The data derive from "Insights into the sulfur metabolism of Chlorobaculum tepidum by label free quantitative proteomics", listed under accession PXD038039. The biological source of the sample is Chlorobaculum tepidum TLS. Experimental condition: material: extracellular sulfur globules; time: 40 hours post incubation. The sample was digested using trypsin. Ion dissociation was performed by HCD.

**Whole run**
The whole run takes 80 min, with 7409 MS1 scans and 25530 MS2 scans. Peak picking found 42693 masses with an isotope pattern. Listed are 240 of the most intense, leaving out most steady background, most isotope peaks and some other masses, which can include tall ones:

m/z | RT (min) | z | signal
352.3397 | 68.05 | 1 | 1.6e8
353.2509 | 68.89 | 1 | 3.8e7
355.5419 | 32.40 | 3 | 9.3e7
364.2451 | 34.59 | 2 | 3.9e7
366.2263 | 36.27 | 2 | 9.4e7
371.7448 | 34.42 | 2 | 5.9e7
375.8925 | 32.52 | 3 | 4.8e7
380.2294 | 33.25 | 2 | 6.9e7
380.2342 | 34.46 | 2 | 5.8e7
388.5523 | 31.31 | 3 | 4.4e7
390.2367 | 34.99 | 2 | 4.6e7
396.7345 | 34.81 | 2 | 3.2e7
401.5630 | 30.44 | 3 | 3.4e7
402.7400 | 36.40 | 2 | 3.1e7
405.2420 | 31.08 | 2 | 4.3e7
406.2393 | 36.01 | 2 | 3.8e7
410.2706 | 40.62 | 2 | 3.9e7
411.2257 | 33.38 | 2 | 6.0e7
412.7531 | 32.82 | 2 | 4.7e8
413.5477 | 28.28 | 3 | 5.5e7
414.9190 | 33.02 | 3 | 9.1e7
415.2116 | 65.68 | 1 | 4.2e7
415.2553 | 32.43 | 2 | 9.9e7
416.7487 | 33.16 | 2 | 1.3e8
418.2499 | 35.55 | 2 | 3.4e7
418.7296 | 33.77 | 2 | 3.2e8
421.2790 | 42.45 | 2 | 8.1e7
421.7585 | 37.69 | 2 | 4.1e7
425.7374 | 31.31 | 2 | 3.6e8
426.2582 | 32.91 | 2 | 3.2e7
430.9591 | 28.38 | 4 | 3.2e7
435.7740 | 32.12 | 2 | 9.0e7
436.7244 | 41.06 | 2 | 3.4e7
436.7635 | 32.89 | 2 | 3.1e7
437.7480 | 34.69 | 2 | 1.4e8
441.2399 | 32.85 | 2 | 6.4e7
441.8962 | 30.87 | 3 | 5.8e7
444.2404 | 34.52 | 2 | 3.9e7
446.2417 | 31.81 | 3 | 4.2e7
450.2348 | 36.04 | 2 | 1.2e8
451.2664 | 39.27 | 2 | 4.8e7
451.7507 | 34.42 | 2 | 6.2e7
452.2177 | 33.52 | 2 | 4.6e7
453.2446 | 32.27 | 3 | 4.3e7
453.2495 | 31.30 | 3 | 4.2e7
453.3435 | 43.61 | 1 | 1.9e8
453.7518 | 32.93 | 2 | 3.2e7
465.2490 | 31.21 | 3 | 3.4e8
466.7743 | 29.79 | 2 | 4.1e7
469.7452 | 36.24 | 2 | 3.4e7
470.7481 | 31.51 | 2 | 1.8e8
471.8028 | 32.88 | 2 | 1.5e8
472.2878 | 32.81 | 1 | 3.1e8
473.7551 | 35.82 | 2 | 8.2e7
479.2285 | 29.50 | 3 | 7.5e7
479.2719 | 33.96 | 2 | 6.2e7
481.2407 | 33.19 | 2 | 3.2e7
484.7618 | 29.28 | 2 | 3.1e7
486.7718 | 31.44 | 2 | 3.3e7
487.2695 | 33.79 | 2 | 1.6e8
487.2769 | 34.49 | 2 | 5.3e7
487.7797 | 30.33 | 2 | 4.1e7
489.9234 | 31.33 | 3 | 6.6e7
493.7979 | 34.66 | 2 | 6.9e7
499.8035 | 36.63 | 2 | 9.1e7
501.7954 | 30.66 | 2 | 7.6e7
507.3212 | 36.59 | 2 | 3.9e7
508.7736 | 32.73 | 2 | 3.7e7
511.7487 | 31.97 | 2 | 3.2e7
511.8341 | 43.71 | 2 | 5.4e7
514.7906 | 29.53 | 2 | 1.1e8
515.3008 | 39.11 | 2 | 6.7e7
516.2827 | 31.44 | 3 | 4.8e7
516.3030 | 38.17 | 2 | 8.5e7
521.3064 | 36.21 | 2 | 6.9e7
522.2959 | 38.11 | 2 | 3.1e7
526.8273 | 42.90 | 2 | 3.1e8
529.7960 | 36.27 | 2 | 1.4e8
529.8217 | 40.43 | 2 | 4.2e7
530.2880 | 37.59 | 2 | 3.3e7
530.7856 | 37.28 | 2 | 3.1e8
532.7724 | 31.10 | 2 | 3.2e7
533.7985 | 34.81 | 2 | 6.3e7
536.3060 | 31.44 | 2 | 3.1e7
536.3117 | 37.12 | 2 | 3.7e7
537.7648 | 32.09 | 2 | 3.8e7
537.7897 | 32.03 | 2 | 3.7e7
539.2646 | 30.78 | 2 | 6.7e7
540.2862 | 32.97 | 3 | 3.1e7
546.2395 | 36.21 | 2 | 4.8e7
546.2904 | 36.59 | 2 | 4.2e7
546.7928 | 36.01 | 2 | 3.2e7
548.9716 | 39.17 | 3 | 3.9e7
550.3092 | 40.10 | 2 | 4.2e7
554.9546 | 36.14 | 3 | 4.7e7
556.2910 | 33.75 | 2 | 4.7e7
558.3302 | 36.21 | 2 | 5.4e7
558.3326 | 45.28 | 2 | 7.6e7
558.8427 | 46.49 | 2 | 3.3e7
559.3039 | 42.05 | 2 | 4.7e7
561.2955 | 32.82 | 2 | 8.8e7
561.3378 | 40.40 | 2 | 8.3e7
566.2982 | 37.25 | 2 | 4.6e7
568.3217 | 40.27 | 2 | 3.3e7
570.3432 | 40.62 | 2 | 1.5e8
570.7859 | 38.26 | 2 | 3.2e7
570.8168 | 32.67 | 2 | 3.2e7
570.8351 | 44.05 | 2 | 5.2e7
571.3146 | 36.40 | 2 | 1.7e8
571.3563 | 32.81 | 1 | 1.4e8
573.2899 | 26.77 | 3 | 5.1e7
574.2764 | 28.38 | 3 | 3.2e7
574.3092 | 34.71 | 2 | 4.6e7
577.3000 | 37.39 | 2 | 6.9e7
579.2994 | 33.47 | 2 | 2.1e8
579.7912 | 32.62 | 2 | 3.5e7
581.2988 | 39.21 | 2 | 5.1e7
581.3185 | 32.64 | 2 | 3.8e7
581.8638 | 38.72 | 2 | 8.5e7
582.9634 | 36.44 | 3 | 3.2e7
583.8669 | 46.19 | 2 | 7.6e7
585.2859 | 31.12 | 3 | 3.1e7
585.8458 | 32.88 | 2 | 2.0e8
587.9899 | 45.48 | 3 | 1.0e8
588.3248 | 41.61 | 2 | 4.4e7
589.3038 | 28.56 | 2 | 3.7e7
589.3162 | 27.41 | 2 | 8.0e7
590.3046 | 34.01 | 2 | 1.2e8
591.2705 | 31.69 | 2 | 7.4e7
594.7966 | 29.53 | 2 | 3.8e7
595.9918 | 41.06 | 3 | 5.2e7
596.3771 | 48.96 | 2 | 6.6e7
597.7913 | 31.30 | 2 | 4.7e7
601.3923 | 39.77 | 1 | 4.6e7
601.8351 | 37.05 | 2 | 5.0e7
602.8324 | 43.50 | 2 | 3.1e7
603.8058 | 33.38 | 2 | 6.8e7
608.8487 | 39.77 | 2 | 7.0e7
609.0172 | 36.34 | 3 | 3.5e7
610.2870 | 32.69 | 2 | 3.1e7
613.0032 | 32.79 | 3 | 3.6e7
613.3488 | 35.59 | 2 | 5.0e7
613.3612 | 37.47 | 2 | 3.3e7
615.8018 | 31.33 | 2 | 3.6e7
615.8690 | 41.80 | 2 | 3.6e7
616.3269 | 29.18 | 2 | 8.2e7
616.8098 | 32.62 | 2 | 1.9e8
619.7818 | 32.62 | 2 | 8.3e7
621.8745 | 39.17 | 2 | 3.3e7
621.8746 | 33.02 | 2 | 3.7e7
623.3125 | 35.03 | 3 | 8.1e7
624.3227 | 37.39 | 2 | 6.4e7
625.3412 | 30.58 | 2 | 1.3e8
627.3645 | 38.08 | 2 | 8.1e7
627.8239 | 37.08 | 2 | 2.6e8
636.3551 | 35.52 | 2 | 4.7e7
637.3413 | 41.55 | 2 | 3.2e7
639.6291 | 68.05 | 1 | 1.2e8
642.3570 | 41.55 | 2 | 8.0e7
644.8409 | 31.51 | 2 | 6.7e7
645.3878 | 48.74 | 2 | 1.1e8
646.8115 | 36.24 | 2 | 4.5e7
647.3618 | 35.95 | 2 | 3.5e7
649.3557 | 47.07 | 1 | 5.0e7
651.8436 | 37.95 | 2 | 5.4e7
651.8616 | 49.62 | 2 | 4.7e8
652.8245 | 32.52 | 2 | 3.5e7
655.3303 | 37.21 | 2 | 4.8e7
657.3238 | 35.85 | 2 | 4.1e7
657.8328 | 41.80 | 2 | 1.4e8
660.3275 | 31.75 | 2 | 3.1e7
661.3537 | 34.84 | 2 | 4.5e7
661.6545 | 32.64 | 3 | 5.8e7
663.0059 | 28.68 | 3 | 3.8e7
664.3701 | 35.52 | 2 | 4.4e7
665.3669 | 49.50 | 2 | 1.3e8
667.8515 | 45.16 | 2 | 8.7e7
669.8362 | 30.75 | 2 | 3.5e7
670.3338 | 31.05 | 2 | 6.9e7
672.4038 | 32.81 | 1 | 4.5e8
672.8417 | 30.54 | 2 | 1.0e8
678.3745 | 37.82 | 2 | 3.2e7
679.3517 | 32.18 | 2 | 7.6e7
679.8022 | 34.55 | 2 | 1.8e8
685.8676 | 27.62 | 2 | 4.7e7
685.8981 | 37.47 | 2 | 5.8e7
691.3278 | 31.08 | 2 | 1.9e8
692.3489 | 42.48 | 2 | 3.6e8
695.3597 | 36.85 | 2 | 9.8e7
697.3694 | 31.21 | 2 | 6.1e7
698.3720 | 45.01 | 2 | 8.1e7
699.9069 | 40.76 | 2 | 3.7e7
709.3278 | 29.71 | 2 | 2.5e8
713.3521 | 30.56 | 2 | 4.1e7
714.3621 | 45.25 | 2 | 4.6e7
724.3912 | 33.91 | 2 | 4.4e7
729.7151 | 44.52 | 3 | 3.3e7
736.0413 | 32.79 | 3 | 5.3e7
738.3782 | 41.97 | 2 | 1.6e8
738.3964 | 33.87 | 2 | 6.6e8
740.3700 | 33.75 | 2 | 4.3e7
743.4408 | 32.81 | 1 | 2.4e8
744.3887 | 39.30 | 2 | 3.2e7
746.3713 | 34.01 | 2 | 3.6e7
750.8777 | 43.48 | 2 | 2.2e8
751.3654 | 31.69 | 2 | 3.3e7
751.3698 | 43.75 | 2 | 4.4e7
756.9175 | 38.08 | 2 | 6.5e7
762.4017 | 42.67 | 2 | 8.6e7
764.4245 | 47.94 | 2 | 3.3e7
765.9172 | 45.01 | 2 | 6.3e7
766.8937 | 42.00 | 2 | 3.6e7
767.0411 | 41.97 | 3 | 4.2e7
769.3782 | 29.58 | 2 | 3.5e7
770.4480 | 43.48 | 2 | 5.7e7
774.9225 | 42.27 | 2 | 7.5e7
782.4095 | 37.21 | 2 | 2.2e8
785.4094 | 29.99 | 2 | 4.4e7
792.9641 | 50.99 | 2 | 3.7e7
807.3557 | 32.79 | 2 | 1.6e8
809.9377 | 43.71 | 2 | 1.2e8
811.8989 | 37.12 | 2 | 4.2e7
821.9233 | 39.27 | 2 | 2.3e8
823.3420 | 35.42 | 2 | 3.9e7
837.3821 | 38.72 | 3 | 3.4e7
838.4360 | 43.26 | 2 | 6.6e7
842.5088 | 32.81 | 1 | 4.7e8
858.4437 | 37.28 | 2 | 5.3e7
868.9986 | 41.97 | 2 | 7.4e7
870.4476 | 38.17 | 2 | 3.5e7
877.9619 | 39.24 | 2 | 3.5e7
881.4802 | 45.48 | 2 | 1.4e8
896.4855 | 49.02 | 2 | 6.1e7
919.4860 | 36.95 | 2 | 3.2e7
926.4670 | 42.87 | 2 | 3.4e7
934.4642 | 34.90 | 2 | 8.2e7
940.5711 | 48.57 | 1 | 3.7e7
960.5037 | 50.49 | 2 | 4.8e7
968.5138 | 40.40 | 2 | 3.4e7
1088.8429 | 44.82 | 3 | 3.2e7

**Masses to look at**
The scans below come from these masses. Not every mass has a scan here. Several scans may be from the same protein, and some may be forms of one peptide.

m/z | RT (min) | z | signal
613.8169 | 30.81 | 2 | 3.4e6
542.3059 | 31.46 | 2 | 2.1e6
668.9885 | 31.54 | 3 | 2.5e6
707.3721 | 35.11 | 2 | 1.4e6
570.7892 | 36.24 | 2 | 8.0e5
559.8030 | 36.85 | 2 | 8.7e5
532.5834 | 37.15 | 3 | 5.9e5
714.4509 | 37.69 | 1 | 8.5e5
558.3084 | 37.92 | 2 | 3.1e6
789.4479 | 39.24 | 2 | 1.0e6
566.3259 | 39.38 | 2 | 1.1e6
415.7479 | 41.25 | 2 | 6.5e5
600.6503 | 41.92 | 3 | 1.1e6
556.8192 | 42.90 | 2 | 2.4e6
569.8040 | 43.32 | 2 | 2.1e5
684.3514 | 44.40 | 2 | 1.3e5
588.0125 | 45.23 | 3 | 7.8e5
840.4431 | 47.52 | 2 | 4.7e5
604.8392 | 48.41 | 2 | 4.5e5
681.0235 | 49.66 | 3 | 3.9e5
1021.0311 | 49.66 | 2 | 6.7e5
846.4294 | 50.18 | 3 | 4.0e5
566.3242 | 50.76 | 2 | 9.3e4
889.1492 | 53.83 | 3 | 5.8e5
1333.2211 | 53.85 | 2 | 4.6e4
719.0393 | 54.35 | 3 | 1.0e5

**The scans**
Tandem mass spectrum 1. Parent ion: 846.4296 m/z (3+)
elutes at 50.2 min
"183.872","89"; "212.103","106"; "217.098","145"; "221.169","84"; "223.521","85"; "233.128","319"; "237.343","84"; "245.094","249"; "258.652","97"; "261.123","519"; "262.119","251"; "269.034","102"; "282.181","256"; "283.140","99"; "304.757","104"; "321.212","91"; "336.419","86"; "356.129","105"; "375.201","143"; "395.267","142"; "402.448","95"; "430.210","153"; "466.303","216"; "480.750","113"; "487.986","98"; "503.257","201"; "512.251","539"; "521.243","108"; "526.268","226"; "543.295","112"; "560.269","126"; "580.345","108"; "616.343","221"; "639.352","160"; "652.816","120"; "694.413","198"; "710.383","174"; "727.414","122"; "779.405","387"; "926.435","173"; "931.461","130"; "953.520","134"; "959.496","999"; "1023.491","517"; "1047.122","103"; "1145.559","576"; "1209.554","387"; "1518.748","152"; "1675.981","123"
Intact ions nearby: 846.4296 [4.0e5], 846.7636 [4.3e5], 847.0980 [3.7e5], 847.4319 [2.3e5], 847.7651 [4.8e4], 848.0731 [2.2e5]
Marked peaks: 959.496 is y8-CH4SO; 1145.559 is y10-CH4SO; 512.251 is y8 2+; 261.123 is PY internal; 1023.491 is y8; 779.405 is y6; 1209.554 is y10; 233.128 is PY-CO internal; 282.181 is PAL internal; 262.119 is b2; 245.094 is b2-NH3; 526.268 is b5-NH3; 616.343 is y5; 466.303 is PALLA internal; 503.257 is y4; 710.383 is b7-NH3; 926.435 is y7; 639.352 is b6-NH3; 430.210 is b4; 375.201 is y3; 395.267 is PALL internal; 560.269 is PYIGE internal; 727.414 is b7; 652.816 is y11-H2O 2+; 543.295 is b5; 521.243 is PM(ox)YI internal; 212.103 is NP internal; 283.140 is NPA internal
Plausible peptides:
  FNPALLAVEPYIGEPM(ox)YIQAER, almost certain

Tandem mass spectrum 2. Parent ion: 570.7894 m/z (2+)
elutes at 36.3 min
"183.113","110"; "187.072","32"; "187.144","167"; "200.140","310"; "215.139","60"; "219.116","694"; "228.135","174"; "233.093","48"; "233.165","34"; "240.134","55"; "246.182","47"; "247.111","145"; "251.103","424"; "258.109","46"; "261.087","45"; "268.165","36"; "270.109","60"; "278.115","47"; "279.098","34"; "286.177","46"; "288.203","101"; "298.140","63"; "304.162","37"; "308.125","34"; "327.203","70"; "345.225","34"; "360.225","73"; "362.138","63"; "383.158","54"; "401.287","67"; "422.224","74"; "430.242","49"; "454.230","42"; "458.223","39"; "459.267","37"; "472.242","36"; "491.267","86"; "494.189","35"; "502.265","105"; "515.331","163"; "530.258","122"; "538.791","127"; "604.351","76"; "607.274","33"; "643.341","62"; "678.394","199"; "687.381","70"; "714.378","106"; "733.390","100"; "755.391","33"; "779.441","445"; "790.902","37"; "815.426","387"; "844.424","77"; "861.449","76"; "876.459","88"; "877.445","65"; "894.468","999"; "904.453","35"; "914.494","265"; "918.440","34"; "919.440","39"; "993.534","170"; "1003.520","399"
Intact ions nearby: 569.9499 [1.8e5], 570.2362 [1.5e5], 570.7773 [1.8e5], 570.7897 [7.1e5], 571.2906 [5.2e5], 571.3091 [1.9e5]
Marked peaks: 894.468 is y7; 219.116 is a2; 779.441 is y6; 678.394 is y5; 993.534 is y8; 515.331 is y4; 247.111 is b2; 538.791 is prec-CH4SO 2+; 183.113 is b2-CH4SO; 288.203 is y2; 876.459 is y7-H2O; 401.287 is y3; 877.445 is y7-NH3; 362.138 is b3; 298.140 is b3-CH4SO; 278.115 is YN internal; 494.189 is DTYN internal
Plausible peptides:
  M(ox)VDTYNLIR, almost certain
Probably co-isolated: NLVTALPEER (2+, m/z 571.31): 228.135 is b2; 304.162 is y2; 327.203 is b3; 530.258 is y4; 643.341 is y5; 714.378 is y6; 815.426 is y7; 914.494 is y8

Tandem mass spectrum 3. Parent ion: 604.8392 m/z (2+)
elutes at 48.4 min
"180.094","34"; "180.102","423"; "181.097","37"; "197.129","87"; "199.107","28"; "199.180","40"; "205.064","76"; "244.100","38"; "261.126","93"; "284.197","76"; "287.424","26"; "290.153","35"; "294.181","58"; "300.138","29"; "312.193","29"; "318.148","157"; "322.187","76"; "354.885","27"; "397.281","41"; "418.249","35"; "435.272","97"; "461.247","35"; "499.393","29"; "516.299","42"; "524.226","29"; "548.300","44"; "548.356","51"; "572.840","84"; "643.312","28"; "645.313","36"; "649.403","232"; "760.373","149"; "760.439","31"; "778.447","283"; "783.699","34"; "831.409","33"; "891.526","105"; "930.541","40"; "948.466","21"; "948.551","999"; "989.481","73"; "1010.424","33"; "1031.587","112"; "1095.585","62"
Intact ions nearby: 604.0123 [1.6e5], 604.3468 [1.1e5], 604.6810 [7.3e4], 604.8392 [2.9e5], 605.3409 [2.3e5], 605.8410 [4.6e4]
Marked peaks: 948.551 is y8; 778.447 is y6; 649.403 is y5; 318.148 is b3; 1031.587 is y9-CH4SO; 891.526 is y7; 435.272 is y3; 261.126 is b2; 197.129 is b2-CH4SO; 572.840 is prec-CH4SO 2+; 205.064 is M(ox)G internal; 322.187 is y2; 1095.585 is y9; 548.356 is y4; 548.300 is y9 2+; 516.299 is y9-CH4SO 2+; 930.541 is y8-H2O; 290.153 is a3; 418.249 is y3-NH3; 760.439 is y6-H2O; 300.138 is b3-H2O; 643.312 is b6-H2O
Plausible peptides:
  IM(ox)GLETILFR, almost certain

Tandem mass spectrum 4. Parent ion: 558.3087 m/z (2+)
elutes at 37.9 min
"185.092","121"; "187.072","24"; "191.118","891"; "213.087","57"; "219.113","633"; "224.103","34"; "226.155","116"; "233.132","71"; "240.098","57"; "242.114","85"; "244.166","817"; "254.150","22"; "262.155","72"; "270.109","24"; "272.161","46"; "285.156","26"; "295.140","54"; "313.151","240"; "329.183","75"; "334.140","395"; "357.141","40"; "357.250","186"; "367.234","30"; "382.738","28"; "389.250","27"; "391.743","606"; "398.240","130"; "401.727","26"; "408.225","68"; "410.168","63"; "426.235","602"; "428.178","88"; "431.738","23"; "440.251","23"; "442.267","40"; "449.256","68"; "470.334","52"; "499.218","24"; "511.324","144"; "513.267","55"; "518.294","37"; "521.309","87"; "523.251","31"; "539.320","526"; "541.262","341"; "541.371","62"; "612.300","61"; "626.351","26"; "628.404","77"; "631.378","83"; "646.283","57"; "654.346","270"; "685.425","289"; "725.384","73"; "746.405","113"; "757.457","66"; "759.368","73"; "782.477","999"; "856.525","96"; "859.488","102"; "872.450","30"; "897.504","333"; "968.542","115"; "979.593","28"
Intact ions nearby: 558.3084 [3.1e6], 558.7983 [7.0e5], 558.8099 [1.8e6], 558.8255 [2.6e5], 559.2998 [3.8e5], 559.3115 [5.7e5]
Marked peaks: 782.477 is y8; 191.118 is a2; 244.166 is y2; 219.113 is b2; 391.743 is y8 2+; 426.235 is PGSAI internal; 539.320 is PGSAII internal; 334.140 is b3; 897.504 is y9; 685.425 is y7; 313.151 is PGSA internal; 357.250 is y3; 185.092 is DP-CO internal; 226.155 is y2-H2O; 968.542 is y10; 242.114 is PGS internal; 628.404 is y6; 329.183 is GSAI internal; 759.368 is b8; 449.256 is y9 2+; 541.371 is y5; 646.283 is b7; 213.087 is DP internal; 470.334 is y4; 272.161 is SAI internal; 357.141 is DPGS internal; 224.103 is PGS-H2O internal; 872.450 is b9; 382.738 is y8-H2O 2+; 187.072 is AD internal; 270.109 is DPG internal; 440.251 is y9-H2O 2+; 254.150 is SAI-H2O internal
Plausible peptides:
  FADPGSAIIPK, almost certain

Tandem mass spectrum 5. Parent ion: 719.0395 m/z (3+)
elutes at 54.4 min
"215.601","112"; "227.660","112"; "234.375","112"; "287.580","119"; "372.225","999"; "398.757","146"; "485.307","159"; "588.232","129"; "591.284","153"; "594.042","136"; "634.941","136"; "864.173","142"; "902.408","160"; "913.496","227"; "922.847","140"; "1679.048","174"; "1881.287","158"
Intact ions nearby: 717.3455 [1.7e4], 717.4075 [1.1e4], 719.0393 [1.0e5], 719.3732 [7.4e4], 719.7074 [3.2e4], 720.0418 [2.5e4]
Marked peaks: 372.225 is y4; 913.496 is y9; 902.408 is b9; 485.307 is y5
Plausible peptides:
  GNPGGYLDQAVAVADELLPAGK, about even

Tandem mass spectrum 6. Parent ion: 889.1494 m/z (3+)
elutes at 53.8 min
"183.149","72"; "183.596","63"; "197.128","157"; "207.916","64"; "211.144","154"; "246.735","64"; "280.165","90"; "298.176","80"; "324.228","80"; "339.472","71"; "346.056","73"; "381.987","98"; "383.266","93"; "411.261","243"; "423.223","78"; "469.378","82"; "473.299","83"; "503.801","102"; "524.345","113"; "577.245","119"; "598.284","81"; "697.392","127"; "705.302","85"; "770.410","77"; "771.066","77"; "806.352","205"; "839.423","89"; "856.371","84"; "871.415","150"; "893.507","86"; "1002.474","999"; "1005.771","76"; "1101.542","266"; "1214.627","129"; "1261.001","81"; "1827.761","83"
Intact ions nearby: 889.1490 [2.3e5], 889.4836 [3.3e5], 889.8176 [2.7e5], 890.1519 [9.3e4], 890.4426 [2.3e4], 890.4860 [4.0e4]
Marked peaks: 1002.474 is y9; 1101.542 is y10; 411.261 is b4; 806.352 is y7; 197.128 is PV internal; 211.144 is PI internal; 1214.627 is y11; 697.392 is PIIFPE internal; 577.245 is y5; 524.345 is b5; 383.266 is a4; 280.165 is b3-H2O; 705.302 is y6; 598.284 is PVTQGD internal; 324.228 is PII internal; 298.176 is b3; 423.223 is PEPV internal; 183.149 is PI-CO internal
Plausible peptides:
  ISPIIFPEPVLSSAIVPVTQGDEEK, highly likely

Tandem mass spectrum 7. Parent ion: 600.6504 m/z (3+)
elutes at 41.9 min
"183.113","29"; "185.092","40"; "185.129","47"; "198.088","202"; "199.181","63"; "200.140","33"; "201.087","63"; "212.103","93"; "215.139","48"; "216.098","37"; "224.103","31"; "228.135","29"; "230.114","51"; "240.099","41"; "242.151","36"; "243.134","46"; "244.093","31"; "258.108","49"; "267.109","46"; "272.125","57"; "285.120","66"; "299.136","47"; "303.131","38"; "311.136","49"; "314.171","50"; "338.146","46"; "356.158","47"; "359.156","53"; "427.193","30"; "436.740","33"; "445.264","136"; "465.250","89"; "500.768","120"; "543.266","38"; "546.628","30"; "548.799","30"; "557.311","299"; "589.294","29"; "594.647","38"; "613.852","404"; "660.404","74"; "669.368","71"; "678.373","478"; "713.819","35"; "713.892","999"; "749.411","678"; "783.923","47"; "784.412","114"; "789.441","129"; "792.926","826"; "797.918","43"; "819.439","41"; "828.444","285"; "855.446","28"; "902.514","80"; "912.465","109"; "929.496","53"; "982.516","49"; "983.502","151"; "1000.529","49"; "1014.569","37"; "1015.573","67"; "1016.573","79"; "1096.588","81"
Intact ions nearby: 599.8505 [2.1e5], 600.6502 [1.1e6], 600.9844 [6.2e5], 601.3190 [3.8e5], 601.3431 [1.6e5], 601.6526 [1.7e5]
Marked peaks: 713.892 is y13 2+; 792.926 is y15 2+; 749.411 is y14 2+; 678.373 is y12 2+; 613.852 is y11 2+; 557.311 is y10 2+; 828.444 is y16 2+; 198.088 is b3-H2O; 983.502 is y9-NH3; 445.264 is y3; 500.768 is y9 2+; 784.412 is y6-NH3; 912.465 is y8-NH3; 212.103 is ASA-H2O internal; 465.250 is y8 2+; 1096.588 is y10-NH3; 669.368 is y12-H2O 2+; 285.120 is b4-H2O; 201.087 is AE internal; 272.125 is AAE internal; 929.496 is y8; 359.156 is SAAE internal; 230.114 is ASA internal; 314.171 is AEI internal; 1000.529 is y9; 982.516 is y9-H2O; 215.139 is EI-CO internal; 356.158 is b5-H2O; 783.923 is y15-H2O 2+; 185.129 is LA internal; 243.134 is EI internal; 819.439 is y16-H2O 2+; 303.131 is b4; 543.266 is y4-NH3; 594.647 is prec-H2O 3+; 216.098 is b3; 242.151 is LQ internal; 436.740 is y7 2+; 244.093 is QD internal; 427.193 is b6-H2O; 548.799 is y10-NH3 2+; 855.446 is y7-NH3
Plausible peptides:
  GSASAAEILAGALQDNRR, almost certain

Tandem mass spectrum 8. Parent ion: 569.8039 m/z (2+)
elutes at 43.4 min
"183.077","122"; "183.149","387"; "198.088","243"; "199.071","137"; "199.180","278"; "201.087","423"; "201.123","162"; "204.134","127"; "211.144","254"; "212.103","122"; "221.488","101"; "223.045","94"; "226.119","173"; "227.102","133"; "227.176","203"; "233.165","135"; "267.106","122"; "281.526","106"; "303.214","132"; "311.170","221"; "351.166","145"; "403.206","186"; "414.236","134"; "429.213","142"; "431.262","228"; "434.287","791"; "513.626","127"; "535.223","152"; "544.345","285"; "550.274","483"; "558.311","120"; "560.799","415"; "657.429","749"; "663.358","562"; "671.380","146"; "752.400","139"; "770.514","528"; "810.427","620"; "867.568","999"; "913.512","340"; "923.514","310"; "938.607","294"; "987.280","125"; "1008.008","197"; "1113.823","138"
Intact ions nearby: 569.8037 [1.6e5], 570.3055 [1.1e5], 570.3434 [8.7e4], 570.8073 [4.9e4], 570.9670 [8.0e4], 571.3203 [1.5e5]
Marked peaks: 810.427 is y6; 663.358 is y5; 550.274 is y4; 560.799 is prec-H2O 2+; 923.514 is y7; 198.088 is b2-H2O; 311.170 is b3-H2O; 403.206 is y3; 199.071 is b2-NH3
Plausible peptides:
  QSLFIFNNR, almost certain
Probably co-isolated: EAAPLLLNGLK (2+, m/z 569.85): 201.087 is b2; 431.262 is y4; 544.345 is y5; 657.429 is y6; 770.514 is y7; 867.568 is y8; 938.607 is y9

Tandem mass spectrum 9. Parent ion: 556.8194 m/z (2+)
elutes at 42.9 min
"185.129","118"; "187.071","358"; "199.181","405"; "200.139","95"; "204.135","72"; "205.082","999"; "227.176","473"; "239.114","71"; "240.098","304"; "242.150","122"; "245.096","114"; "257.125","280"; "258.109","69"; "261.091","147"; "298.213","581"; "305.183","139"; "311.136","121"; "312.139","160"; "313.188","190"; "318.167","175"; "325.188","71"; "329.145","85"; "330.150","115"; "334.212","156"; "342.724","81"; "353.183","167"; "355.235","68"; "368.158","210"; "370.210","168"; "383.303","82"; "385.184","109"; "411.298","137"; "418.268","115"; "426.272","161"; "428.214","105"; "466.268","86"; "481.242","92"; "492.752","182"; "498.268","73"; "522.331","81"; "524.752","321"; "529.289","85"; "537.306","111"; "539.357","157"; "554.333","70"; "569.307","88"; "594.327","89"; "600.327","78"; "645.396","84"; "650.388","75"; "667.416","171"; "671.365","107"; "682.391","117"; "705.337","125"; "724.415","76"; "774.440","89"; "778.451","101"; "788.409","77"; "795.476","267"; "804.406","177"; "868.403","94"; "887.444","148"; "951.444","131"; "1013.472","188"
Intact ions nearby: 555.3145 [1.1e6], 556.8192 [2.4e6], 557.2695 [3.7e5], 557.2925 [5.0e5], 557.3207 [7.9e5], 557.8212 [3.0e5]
Marked peaks: 205.082 is y2; 298.213 is b3; 227.176 is b2; 199.181 is a2; 187.071 is y2-H2O; 795.476 is b7; 313.188 is ALQ internal; 318.167 is y3; 667.416 is b6; 370.210 is LQQ internal; 426.272 is LALQ internal; 539.357 is b5; 411.298 is b4; 385.184 is QQQ internal; 428.214 is y4-H2O; 778.451 is b7-NH3; 383.303 is a4; 522.331 is b5-NH3; 650.388 is b6-NH3; 498.268 is LQQQ internal
Plausible peptides:
  LLALQQQLGE, almost certain

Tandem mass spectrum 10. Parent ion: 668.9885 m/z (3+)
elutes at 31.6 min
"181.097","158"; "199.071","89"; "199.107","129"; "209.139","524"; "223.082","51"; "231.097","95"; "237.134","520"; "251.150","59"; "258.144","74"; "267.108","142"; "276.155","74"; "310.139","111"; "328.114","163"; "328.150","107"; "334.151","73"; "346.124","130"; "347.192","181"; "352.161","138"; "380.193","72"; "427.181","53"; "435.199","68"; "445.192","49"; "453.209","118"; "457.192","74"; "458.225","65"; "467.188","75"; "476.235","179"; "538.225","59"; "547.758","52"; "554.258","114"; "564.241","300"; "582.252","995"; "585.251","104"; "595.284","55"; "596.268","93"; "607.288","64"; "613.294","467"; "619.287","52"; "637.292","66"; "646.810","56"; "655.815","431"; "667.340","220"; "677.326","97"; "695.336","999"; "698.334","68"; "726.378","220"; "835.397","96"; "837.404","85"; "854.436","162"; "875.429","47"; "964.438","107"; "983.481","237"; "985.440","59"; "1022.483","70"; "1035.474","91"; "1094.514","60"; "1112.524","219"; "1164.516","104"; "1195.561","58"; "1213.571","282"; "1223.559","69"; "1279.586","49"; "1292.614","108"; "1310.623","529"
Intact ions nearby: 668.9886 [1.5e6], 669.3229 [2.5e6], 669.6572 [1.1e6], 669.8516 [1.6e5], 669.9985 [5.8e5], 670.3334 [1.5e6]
Marked peaks: 695.336 is b6; 582.252 is b5; 1310.623 is y11; 209.139 is a2; 237.134 is b2; 613.294 is y5; 655.815 is y11 2+; 564.241 is b5-H2O; 1213.571 is y10; 983.481 is y8; 667.340 is a6; 726.378 is y6; 1112.524 is y9; 347.192 is y3; 476.235 is y4; 328.114 is DTE-H2O internal; 854.436 is y7; 181.097 is PT-H2O internal; 267.108 is HE internal; 352.161 is b3; 346.124 is DTE internal; 199.107 is PT internal; 453.209 is b4; 554.258 is a5; 310.139 is PTE-H2O internal; 1292.614 is y11-H2O; 328.150 is PTE internal; 585.251 is PTEEQ internal; 677.326 is b6-H2O; 231.097 is TE internal; 596.268 is y5-NH3; 837.404 is y7-NH3; 467.188 is HEAE internal; 258.144 is y2-H2O; 276.155 is y2; 457.192 is PTEE internal; 334.151 is b3-H2O; 380.193 is IHE internal; 1022.483 is b9; 435.199 is b4-H2O; 698.334 is PTEEQI internal; 458.225 is y4-H2O; 607.288 is y10 2+; 1094.514 is y9-H2O; 251.150 is IH internal; 1195.561 is y10-H2O; 646.810 is y11-H2O 2+; 595.284 is y5-H2O; 547.758 is y9-H2O 2+; 445.192 is VDTE internal; 1279.586 is b11; 875.429 is b8-H2O
Plausible peptides:
  HVDTEIPTEEQIHEAEK, almost certain

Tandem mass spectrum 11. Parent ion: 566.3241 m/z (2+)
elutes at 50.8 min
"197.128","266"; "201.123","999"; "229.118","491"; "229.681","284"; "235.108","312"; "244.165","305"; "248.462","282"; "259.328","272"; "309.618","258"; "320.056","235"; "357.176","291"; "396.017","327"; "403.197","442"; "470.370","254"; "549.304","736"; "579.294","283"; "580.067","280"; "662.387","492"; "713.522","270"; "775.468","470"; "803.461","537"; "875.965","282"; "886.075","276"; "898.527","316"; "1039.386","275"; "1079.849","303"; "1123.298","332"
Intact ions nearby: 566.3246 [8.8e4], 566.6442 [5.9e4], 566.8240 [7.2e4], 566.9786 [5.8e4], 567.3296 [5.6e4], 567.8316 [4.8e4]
Marked peaks: 201.123 is a2; 549.304 is y4; 662.387 is y5; 229.118 is b2; 775.468 is y6; 403.197 is IAW(diox) internal; 357.176 is b3
Plausible peptides:
  DLQLIAW(diox)LK, highly likely

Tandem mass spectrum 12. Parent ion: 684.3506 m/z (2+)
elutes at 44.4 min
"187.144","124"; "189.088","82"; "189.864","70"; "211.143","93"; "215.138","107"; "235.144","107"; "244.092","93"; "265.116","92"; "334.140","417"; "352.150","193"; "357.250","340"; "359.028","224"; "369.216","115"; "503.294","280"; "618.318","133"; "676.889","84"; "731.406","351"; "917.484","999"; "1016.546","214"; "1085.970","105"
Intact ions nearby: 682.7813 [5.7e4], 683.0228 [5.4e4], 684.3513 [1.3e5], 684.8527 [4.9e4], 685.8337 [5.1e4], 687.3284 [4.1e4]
Marked peaks: 917.484 is y7; 334.140 is b3-H2O; 731.406 is y6; 503.294 is y4; 1016.546 is y8; 352.150 is b3; 618.318 is y5; 244.092 is DQ internal; 189.088 is b2
Plausible peptides:
  STYVWLDQLSR, almost certain

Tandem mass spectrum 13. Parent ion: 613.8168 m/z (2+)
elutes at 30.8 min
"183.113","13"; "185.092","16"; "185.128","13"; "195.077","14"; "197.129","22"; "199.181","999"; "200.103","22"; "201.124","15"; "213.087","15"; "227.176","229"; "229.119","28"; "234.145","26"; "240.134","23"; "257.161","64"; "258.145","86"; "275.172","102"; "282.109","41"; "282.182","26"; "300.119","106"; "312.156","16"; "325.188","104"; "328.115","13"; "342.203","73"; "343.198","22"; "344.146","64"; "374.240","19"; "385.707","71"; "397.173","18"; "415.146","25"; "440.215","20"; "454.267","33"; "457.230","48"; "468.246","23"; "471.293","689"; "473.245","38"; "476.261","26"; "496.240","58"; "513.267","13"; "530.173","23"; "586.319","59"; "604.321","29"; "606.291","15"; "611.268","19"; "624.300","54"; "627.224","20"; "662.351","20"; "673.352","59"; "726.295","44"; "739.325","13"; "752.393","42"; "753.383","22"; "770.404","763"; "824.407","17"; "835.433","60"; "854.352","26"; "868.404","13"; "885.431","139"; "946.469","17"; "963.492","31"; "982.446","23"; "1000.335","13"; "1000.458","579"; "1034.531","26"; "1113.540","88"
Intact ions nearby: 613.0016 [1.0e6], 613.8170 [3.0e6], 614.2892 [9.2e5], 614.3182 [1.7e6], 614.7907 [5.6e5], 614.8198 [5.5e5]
Marked peaks: 199.181 is a2; 770.404 is y7; 471.293 is y4; 1000.458 is y9; 227.176 is b2; 885.431 is y8; 300.119 is DPS internal; 325.188 is PVQ internal; 275.172 is y2; 1113.540 is y10; 258.145 is y2-NH3; 342.203 is b3; 385.707 is y7 2+; 257.161 is y2-H2O; 344.146 is IDD internal; 673.352 is y6; 586.319 is y5; 496.240 is PSDPV internal; 624.300 is PSDPVQ internal; 457.230 is b4; 752.393 is y7-H2O; 282.109 is DPS-H2O internal; 454.267 is y4-NH3; 229.119 is ID internal; 415.146 is DDPS internal; 982.446 is y9-H2O; 197.129 is PV internal; 753.383 is y7-NH3; 440.215 is DPVQ internal; 374.240 is y3; 397.173 is PSDP internal; 312.156 is DPV internal; 185.092 is PS internal; 213.087 is DP internal; 201.124 is ID-CO internal; 328.115 is DDP internal; 868.404 is y8-NH3
Plausible peptides:
  LIDDPSDPVQK, almost certain

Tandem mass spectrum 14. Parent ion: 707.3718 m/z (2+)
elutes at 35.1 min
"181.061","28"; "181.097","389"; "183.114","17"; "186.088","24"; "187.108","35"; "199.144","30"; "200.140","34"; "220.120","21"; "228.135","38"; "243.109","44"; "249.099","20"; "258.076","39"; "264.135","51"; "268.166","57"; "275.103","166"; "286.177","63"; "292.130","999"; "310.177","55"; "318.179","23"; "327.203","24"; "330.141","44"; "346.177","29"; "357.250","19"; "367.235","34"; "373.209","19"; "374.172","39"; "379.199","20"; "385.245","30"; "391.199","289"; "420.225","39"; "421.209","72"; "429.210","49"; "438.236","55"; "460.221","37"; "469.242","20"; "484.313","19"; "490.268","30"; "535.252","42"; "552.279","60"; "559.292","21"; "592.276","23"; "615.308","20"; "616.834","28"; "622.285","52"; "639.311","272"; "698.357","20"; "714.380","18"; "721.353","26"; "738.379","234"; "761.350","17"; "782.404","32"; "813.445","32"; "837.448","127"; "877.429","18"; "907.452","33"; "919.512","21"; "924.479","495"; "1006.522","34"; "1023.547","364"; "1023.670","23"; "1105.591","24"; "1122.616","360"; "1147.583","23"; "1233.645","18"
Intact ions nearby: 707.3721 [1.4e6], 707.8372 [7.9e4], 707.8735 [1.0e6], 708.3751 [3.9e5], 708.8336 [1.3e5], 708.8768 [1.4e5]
Marked peaks: 292.130 is b2; 924.479 is y8; 1023.547 is y9; 1122.616 is y10; 391.199 is b3; 639.311 is y5; 738.379 is y6; 275.103 is b2-NH3; 837.448 is y7; 421.209 is y3-NH3; 286.177 is VVS internal; 552.279 is y4; 268.166 is VVS-H2O internal; 310.177 is y2; 438.236 is y3; 622.285 is y5-NH3; 264.135 is a2; 429.210 is VSNQ internal; 243.109 is NQ internal; 330.141 is SNQ internal; 535.252 is y4-NH3; 374.172 is b3-NH3; 420.225 is y3-H2O; 228.135 is QV internal; 187.108 is VS internal; 1006.522 is y9-NH3; 200.140 is QV-CO internal; 907.452 is y8-NH3; 385.245 is VVSV internal; 490.268 is b4; 199.144 is VV internal; 616.834 is y11-H2O 2+; 721.353 is y6-NH3; 1105.591 is y10-NH3; 327.203 is QVV internal; 559.292 is b5-H2O; 373.209 is SVVS internal; 1233.645 is y11-NH3
Plausible peptides:
  YQVVSVVSNQYK, almost certain

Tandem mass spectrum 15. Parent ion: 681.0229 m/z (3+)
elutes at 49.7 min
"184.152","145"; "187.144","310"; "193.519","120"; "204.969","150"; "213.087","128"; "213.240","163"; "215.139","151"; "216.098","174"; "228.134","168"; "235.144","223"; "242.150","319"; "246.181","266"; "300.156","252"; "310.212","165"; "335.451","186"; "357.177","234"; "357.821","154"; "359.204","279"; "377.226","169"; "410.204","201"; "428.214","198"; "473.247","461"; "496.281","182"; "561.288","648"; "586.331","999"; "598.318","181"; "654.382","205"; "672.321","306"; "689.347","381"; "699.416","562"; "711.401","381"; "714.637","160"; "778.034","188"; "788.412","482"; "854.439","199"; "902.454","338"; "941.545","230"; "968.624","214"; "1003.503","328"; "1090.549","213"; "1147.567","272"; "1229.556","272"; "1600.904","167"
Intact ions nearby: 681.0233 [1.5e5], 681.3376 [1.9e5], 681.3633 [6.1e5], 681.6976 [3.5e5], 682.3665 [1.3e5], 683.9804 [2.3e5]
Marked peaks: 586.331 is y5; 699.416 is y6; 473.247 is y4; 359.204 is y3; 1229.556 is b13; 357.177 is NLE internal; 941.545 is y8; 216.098 is GSA internal
Plausible peptides:
  SSGPIGSASNLEELLLNPSR, highly likely
Probably co-isolated: AGLADILGLAGSTNVQGEEVK (3+, m/z 681.36): 242.150 is b3; 246.181 is y2; 428.214 is b5; 561.288 is y5; 654.382 is b7; 689.347 is y6; 711.401 is b8; 788.412 is y7; 902.454 is y8; 1003.503 is y9

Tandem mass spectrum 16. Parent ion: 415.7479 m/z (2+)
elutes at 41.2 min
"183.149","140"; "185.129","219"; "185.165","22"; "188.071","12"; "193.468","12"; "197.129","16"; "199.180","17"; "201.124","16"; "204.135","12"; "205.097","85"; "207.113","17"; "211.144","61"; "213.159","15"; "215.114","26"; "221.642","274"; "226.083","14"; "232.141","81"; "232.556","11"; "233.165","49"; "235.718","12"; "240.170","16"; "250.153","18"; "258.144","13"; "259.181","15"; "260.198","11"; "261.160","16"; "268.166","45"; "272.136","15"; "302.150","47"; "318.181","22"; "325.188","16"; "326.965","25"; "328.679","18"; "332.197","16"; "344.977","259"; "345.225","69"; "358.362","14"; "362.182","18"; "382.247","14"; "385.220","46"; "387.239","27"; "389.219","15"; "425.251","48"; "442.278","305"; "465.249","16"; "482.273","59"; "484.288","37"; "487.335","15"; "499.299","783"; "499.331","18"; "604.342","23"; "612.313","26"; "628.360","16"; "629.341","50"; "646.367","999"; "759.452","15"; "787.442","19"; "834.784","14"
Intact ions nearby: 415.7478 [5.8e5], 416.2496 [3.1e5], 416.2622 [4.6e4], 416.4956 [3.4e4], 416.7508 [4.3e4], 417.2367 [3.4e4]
Marked peaks: 646.367 is y6; 499.299 is y5; 442.278 is y4; 221.642 is y4 2+; 185.129 is b2; 183.149 is PL-CO internal; 205.097 is FG internal; 232.141 is y2; 345.225 is y3; 211.144 is PL internal; 482.273 is y5-NH3; 629.341 is y6-NH3; 233.165 is LF-CO internal; 425.251 is y4-NH3; 302.150 is FGP internal; 268.166 is GPL internal; 215.114 is y2-NH3; 318.181 is LFG internal; 250.153 is y5 2+; 261.160 is LF internal; 332.197 is b3; 325.188 is GPLG internal; 389.219 is b4; 759.452 is y7
Plausible peptides:
  ALFGPLGR, almost certain

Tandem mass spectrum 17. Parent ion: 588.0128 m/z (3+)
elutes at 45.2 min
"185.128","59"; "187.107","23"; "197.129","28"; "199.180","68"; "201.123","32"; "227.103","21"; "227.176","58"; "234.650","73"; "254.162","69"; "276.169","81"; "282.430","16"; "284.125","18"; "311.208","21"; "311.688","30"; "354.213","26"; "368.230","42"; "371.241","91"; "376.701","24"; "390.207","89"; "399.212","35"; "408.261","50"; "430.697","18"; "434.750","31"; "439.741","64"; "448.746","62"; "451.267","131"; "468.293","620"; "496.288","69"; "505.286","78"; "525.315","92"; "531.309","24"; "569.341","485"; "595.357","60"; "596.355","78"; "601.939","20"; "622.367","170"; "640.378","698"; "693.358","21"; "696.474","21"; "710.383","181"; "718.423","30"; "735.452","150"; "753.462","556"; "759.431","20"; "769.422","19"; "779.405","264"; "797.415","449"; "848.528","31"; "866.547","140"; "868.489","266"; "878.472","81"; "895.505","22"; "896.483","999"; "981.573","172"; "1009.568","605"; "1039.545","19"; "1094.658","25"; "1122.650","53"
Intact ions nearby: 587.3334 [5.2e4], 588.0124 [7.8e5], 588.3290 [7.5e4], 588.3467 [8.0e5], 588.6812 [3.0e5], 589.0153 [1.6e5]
Marked peaks: 896.483 is b8; 640.378 is y6; 468.293 is y4; 1009.568 is b9; 753.462 is y7; 569.341 is y5; 797.415 is b7; 868.489 is a8; 779.405 is b7-H2O; 710.383 is b6; 981.573 is a9; 622.367 is y6-H2O; 735.452 is y7-H2O; 866.547 is y8; 451.267 is y4-NH3; 371.241 is y3; 390.207 is b7-H2O 2+; 276.169 is y5-H2O 2+; 878.472 is b8-H2O; 505.286 is b9 2+; 234.650 is y4 2+; 254.162 is b2; 496.288 is b4; 199.180 is IL-CO internal; 439.741 is b8-H2O 2+; 448.746 is b8 2+; 595.357 is b5; 185.128 is LA internal; 227.176 is IL internal; 1122.650 is b10; 368.230 is y7-H2O 2+; 399.212 is b7 2+; 848.528 is y8-H2O; 311.688 is y6-H2O 2+; 197.129 is PV internal; 354.213 is y3-NH3; 1094.658 is a10; 187.107 is SV internal; 227.103 is PE internal; 693.358 is b6-NH3; 769.422 is a7
Plausible peptides:
  RPELVDSVILATPPVR, almost certain

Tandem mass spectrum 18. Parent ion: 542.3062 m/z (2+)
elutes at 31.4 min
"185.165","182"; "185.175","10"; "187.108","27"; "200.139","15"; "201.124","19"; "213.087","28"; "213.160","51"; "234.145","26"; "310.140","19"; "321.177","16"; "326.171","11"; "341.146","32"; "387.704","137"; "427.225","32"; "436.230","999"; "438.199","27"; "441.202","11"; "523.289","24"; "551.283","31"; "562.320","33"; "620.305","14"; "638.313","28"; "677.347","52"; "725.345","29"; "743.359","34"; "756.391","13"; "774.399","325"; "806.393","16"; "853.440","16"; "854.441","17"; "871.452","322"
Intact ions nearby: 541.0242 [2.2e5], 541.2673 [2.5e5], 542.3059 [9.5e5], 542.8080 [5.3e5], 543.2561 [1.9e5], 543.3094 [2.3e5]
Marked peaks: 436.230 is y8 2+; 774.399 is y7; 871.452 is y8; 185.165 is a2; 387.704 is y7 2+; 677.347 is y6; 213.160 is b2; 562.320 is y5; 427.225 is y8-H2O 2+; 341.146 is PDQ internal; 551.283 is PPDQL internal; 213.087 is PD internal; 638.313 is PPDQLS internal; 438.199 is PPDQ internal; 234.145 is y2; 201.124 is LS internal; 310.140 is PPD internal; 854.441 is y8-H2O isotope; 853.440 is y8-H2O; 321.177 is y3; 756.391 is y7-H2O
Plausible peptides:
  LVPPDQLSSK, almost certain

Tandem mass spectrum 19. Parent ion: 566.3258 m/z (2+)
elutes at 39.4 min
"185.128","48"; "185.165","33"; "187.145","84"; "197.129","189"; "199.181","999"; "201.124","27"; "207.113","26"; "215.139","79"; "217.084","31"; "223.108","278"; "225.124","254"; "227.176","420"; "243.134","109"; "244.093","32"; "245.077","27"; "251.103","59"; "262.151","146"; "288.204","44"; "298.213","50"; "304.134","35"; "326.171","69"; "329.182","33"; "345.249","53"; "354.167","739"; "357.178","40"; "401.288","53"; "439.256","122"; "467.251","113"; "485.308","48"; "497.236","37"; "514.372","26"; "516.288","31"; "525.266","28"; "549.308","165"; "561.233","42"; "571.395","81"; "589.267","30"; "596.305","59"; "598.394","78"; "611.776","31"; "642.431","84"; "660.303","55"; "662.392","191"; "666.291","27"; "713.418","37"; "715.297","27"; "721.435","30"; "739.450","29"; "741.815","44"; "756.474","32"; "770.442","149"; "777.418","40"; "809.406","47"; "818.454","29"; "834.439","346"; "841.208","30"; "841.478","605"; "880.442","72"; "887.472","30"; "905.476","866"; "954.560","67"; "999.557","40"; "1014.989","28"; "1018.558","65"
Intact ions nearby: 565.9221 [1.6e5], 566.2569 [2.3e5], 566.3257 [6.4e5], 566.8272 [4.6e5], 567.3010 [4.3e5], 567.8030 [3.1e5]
Marked peaks: 199.181 is a2; 905.476 is y9; 841.478 is y9-CH4SO; 227.176 is b2; 834.439 is y8; 662.392 is y6; 549.308 is y5; 770.442 is y8-CH4SO; 598.394 is y6-CH4SO; 954.560 is y10-CH4SO; 1018.558 is y10; 345.249 is y3; 298.213 is b3; 185.128 is LA internal; 485.308 is y5-CH4SO; 777.418 is y7; 357.178 is LAGD internal; 713.418 is y7-CH4SO; 304.134 is GM(ox)V internal; 244.093 is AGD internal; 887.472 is y9-H2O
Plausible peptides:
  LLAGDIGM(ox)VVK, almost certain

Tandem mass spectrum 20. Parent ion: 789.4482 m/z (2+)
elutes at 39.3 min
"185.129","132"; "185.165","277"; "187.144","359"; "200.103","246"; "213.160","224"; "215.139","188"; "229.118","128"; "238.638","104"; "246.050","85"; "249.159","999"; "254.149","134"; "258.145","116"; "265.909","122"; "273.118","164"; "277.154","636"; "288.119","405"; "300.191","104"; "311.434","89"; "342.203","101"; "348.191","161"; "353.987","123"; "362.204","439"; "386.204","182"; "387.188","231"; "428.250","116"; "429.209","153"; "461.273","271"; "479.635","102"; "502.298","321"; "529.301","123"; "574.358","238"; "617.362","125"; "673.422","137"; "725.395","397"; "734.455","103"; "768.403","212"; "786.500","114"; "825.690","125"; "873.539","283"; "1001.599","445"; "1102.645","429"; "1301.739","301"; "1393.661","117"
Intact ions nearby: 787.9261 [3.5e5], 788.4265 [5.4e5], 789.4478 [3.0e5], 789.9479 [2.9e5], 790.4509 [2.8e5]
Marked peaks: 249.159 is a2; 277.154 is b2; 1001.599 is y10; 362.204 is y3; 1102.645 is y11; 1301.739 is y13; 873.539 is y8; 185.165 is LV-CO internal; 461.273 is y4; 200.103 is AQ internal; 574.358 is y5; 213.160 is LV internal; 348.191 is b3; 673.422 is y6; 185.129 is IA internal; 428.250 is IVSQ internal; 258.145 is y2-NH3; 786.500 is y7; 300.191 is SLV internal
Plausible peptides:
  YIAQTGASLVIVSQK, almost certain

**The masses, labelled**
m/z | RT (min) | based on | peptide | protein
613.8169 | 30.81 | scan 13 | LIDDPSDPVQK | ctpA-1
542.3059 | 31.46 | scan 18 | LVPPDQLSSK | Oxidoreductase, Gfo/Idh/MocA family (Q8KDQ4)
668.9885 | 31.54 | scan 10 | HVDTEIPTEEQIHEAEK | CT0845
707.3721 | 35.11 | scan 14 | YQVVSVVSNQYK | AB hydrolase-1 domain-containing protein (Q4W546)
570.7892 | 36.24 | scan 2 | M(ox)VDTYNLIR | ctpA-1
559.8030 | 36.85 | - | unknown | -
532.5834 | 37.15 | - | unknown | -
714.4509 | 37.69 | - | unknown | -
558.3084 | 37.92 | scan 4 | FADPGSAIIPK | Lysophospholipase L2, putative (Q8KA96)
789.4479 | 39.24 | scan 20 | YIAQTGASLVIVSQK | lpxD
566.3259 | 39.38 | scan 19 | LLAGDIGM(ox)VVK | fusA-2
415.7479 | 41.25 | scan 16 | ALFGPLGR | Lysophospholipase L2, putative (Q8KA96)
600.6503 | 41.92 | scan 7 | GSASAAEILAGALQDNRR | ctpA-1
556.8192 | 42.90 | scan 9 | LLALQQQLGE | lpxD
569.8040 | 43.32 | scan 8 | QSLFIFNNR | Alpha-amylase family protein (Q8KFM2)
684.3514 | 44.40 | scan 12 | STYVWLDQLSR | Alpha-amylase family protein (Q8KFM2)
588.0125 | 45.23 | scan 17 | RPELVDSVILATPPVR | Lysophospholipase L2, putative (Q8KA96)
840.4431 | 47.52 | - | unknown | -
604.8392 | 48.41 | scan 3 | IM(ox)GLETILFR | pyrC
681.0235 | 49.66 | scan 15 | SSGPIGSASNLEELLLNPSR | Alpha-amylase family protein (Q8KFM2)
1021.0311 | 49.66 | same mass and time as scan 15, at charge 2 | SSGPIGSASNLEELLLNPSR | Alpha-amylase family protein (Q8KFM2)
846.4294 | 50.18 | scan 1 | FNPALLAVEPYIGEPM(ox)YIQAER | Oxidoreductase, Gfo/Idh/MocA family (Q8KDQ4)
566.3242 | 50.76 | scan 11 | DLQLIAW(diox)LK | pyrC
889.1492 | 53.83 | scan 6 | ISPIIFPEPVLSSAIVPVTQGDEEK | fusA-2
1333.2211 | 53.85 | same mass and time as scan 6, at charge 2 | ISPIIFPEPVLSSAIVPVTQGDEEK | fusA-2
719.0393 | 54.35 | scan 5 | GNPGGYLDQAVAVADELLPAGK (uncertain) | ctpA-1, if the peptide is right

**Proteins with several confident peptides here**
- Scans 1 and 18: 2 peptides of Oxidoreductase, Gfo/Idh/MocA family (CT0991, Q8KDQ4). These scans cover residues 125-146 and 249-258 of its 344 residues.
- Scans 2, 7 and 13: 3 peptides of Carboxyl-terminal protease (ctpA-1, Q8KD83). These scans cover residues 32-40, 283-300 and 441-451 of its 538 residues. Scan 5 may belong here too.
- Scans 3 and 11: 2 peptides of Dihydroorotase (pyrC, Q8KDK5). These scans cover residues 221-229 and 377-386 of its 439 residues.
- Scans 4, 16 and 17: 3 peptides of Lysophospholipase L2, putative (CT2271, Q8KA96). These scans cover residues 32-39, 105-120 and 151-161 of its 265 residues.
- Scans 6 and 19: 2 peptides of Elongation factor G (fusA-2, Q8KG26). These scans cover residues 367-377 and 396-420 of its 692 residues.
- Scans 8, 12 and 15: 3 peptides of Alpha-amylase family protein (CT0304, Q8KFM2). These scans cover residues 191-210, 306-316 and 763-771 of its 1156 residues.
- Scans 9 and 20: 2 peptides of UDP-3-O-acylglucosamine N-acyltransferase (lpxD, Q8KCQ3). These scans cover residues 52-66 and 344-353 of its 353 residues.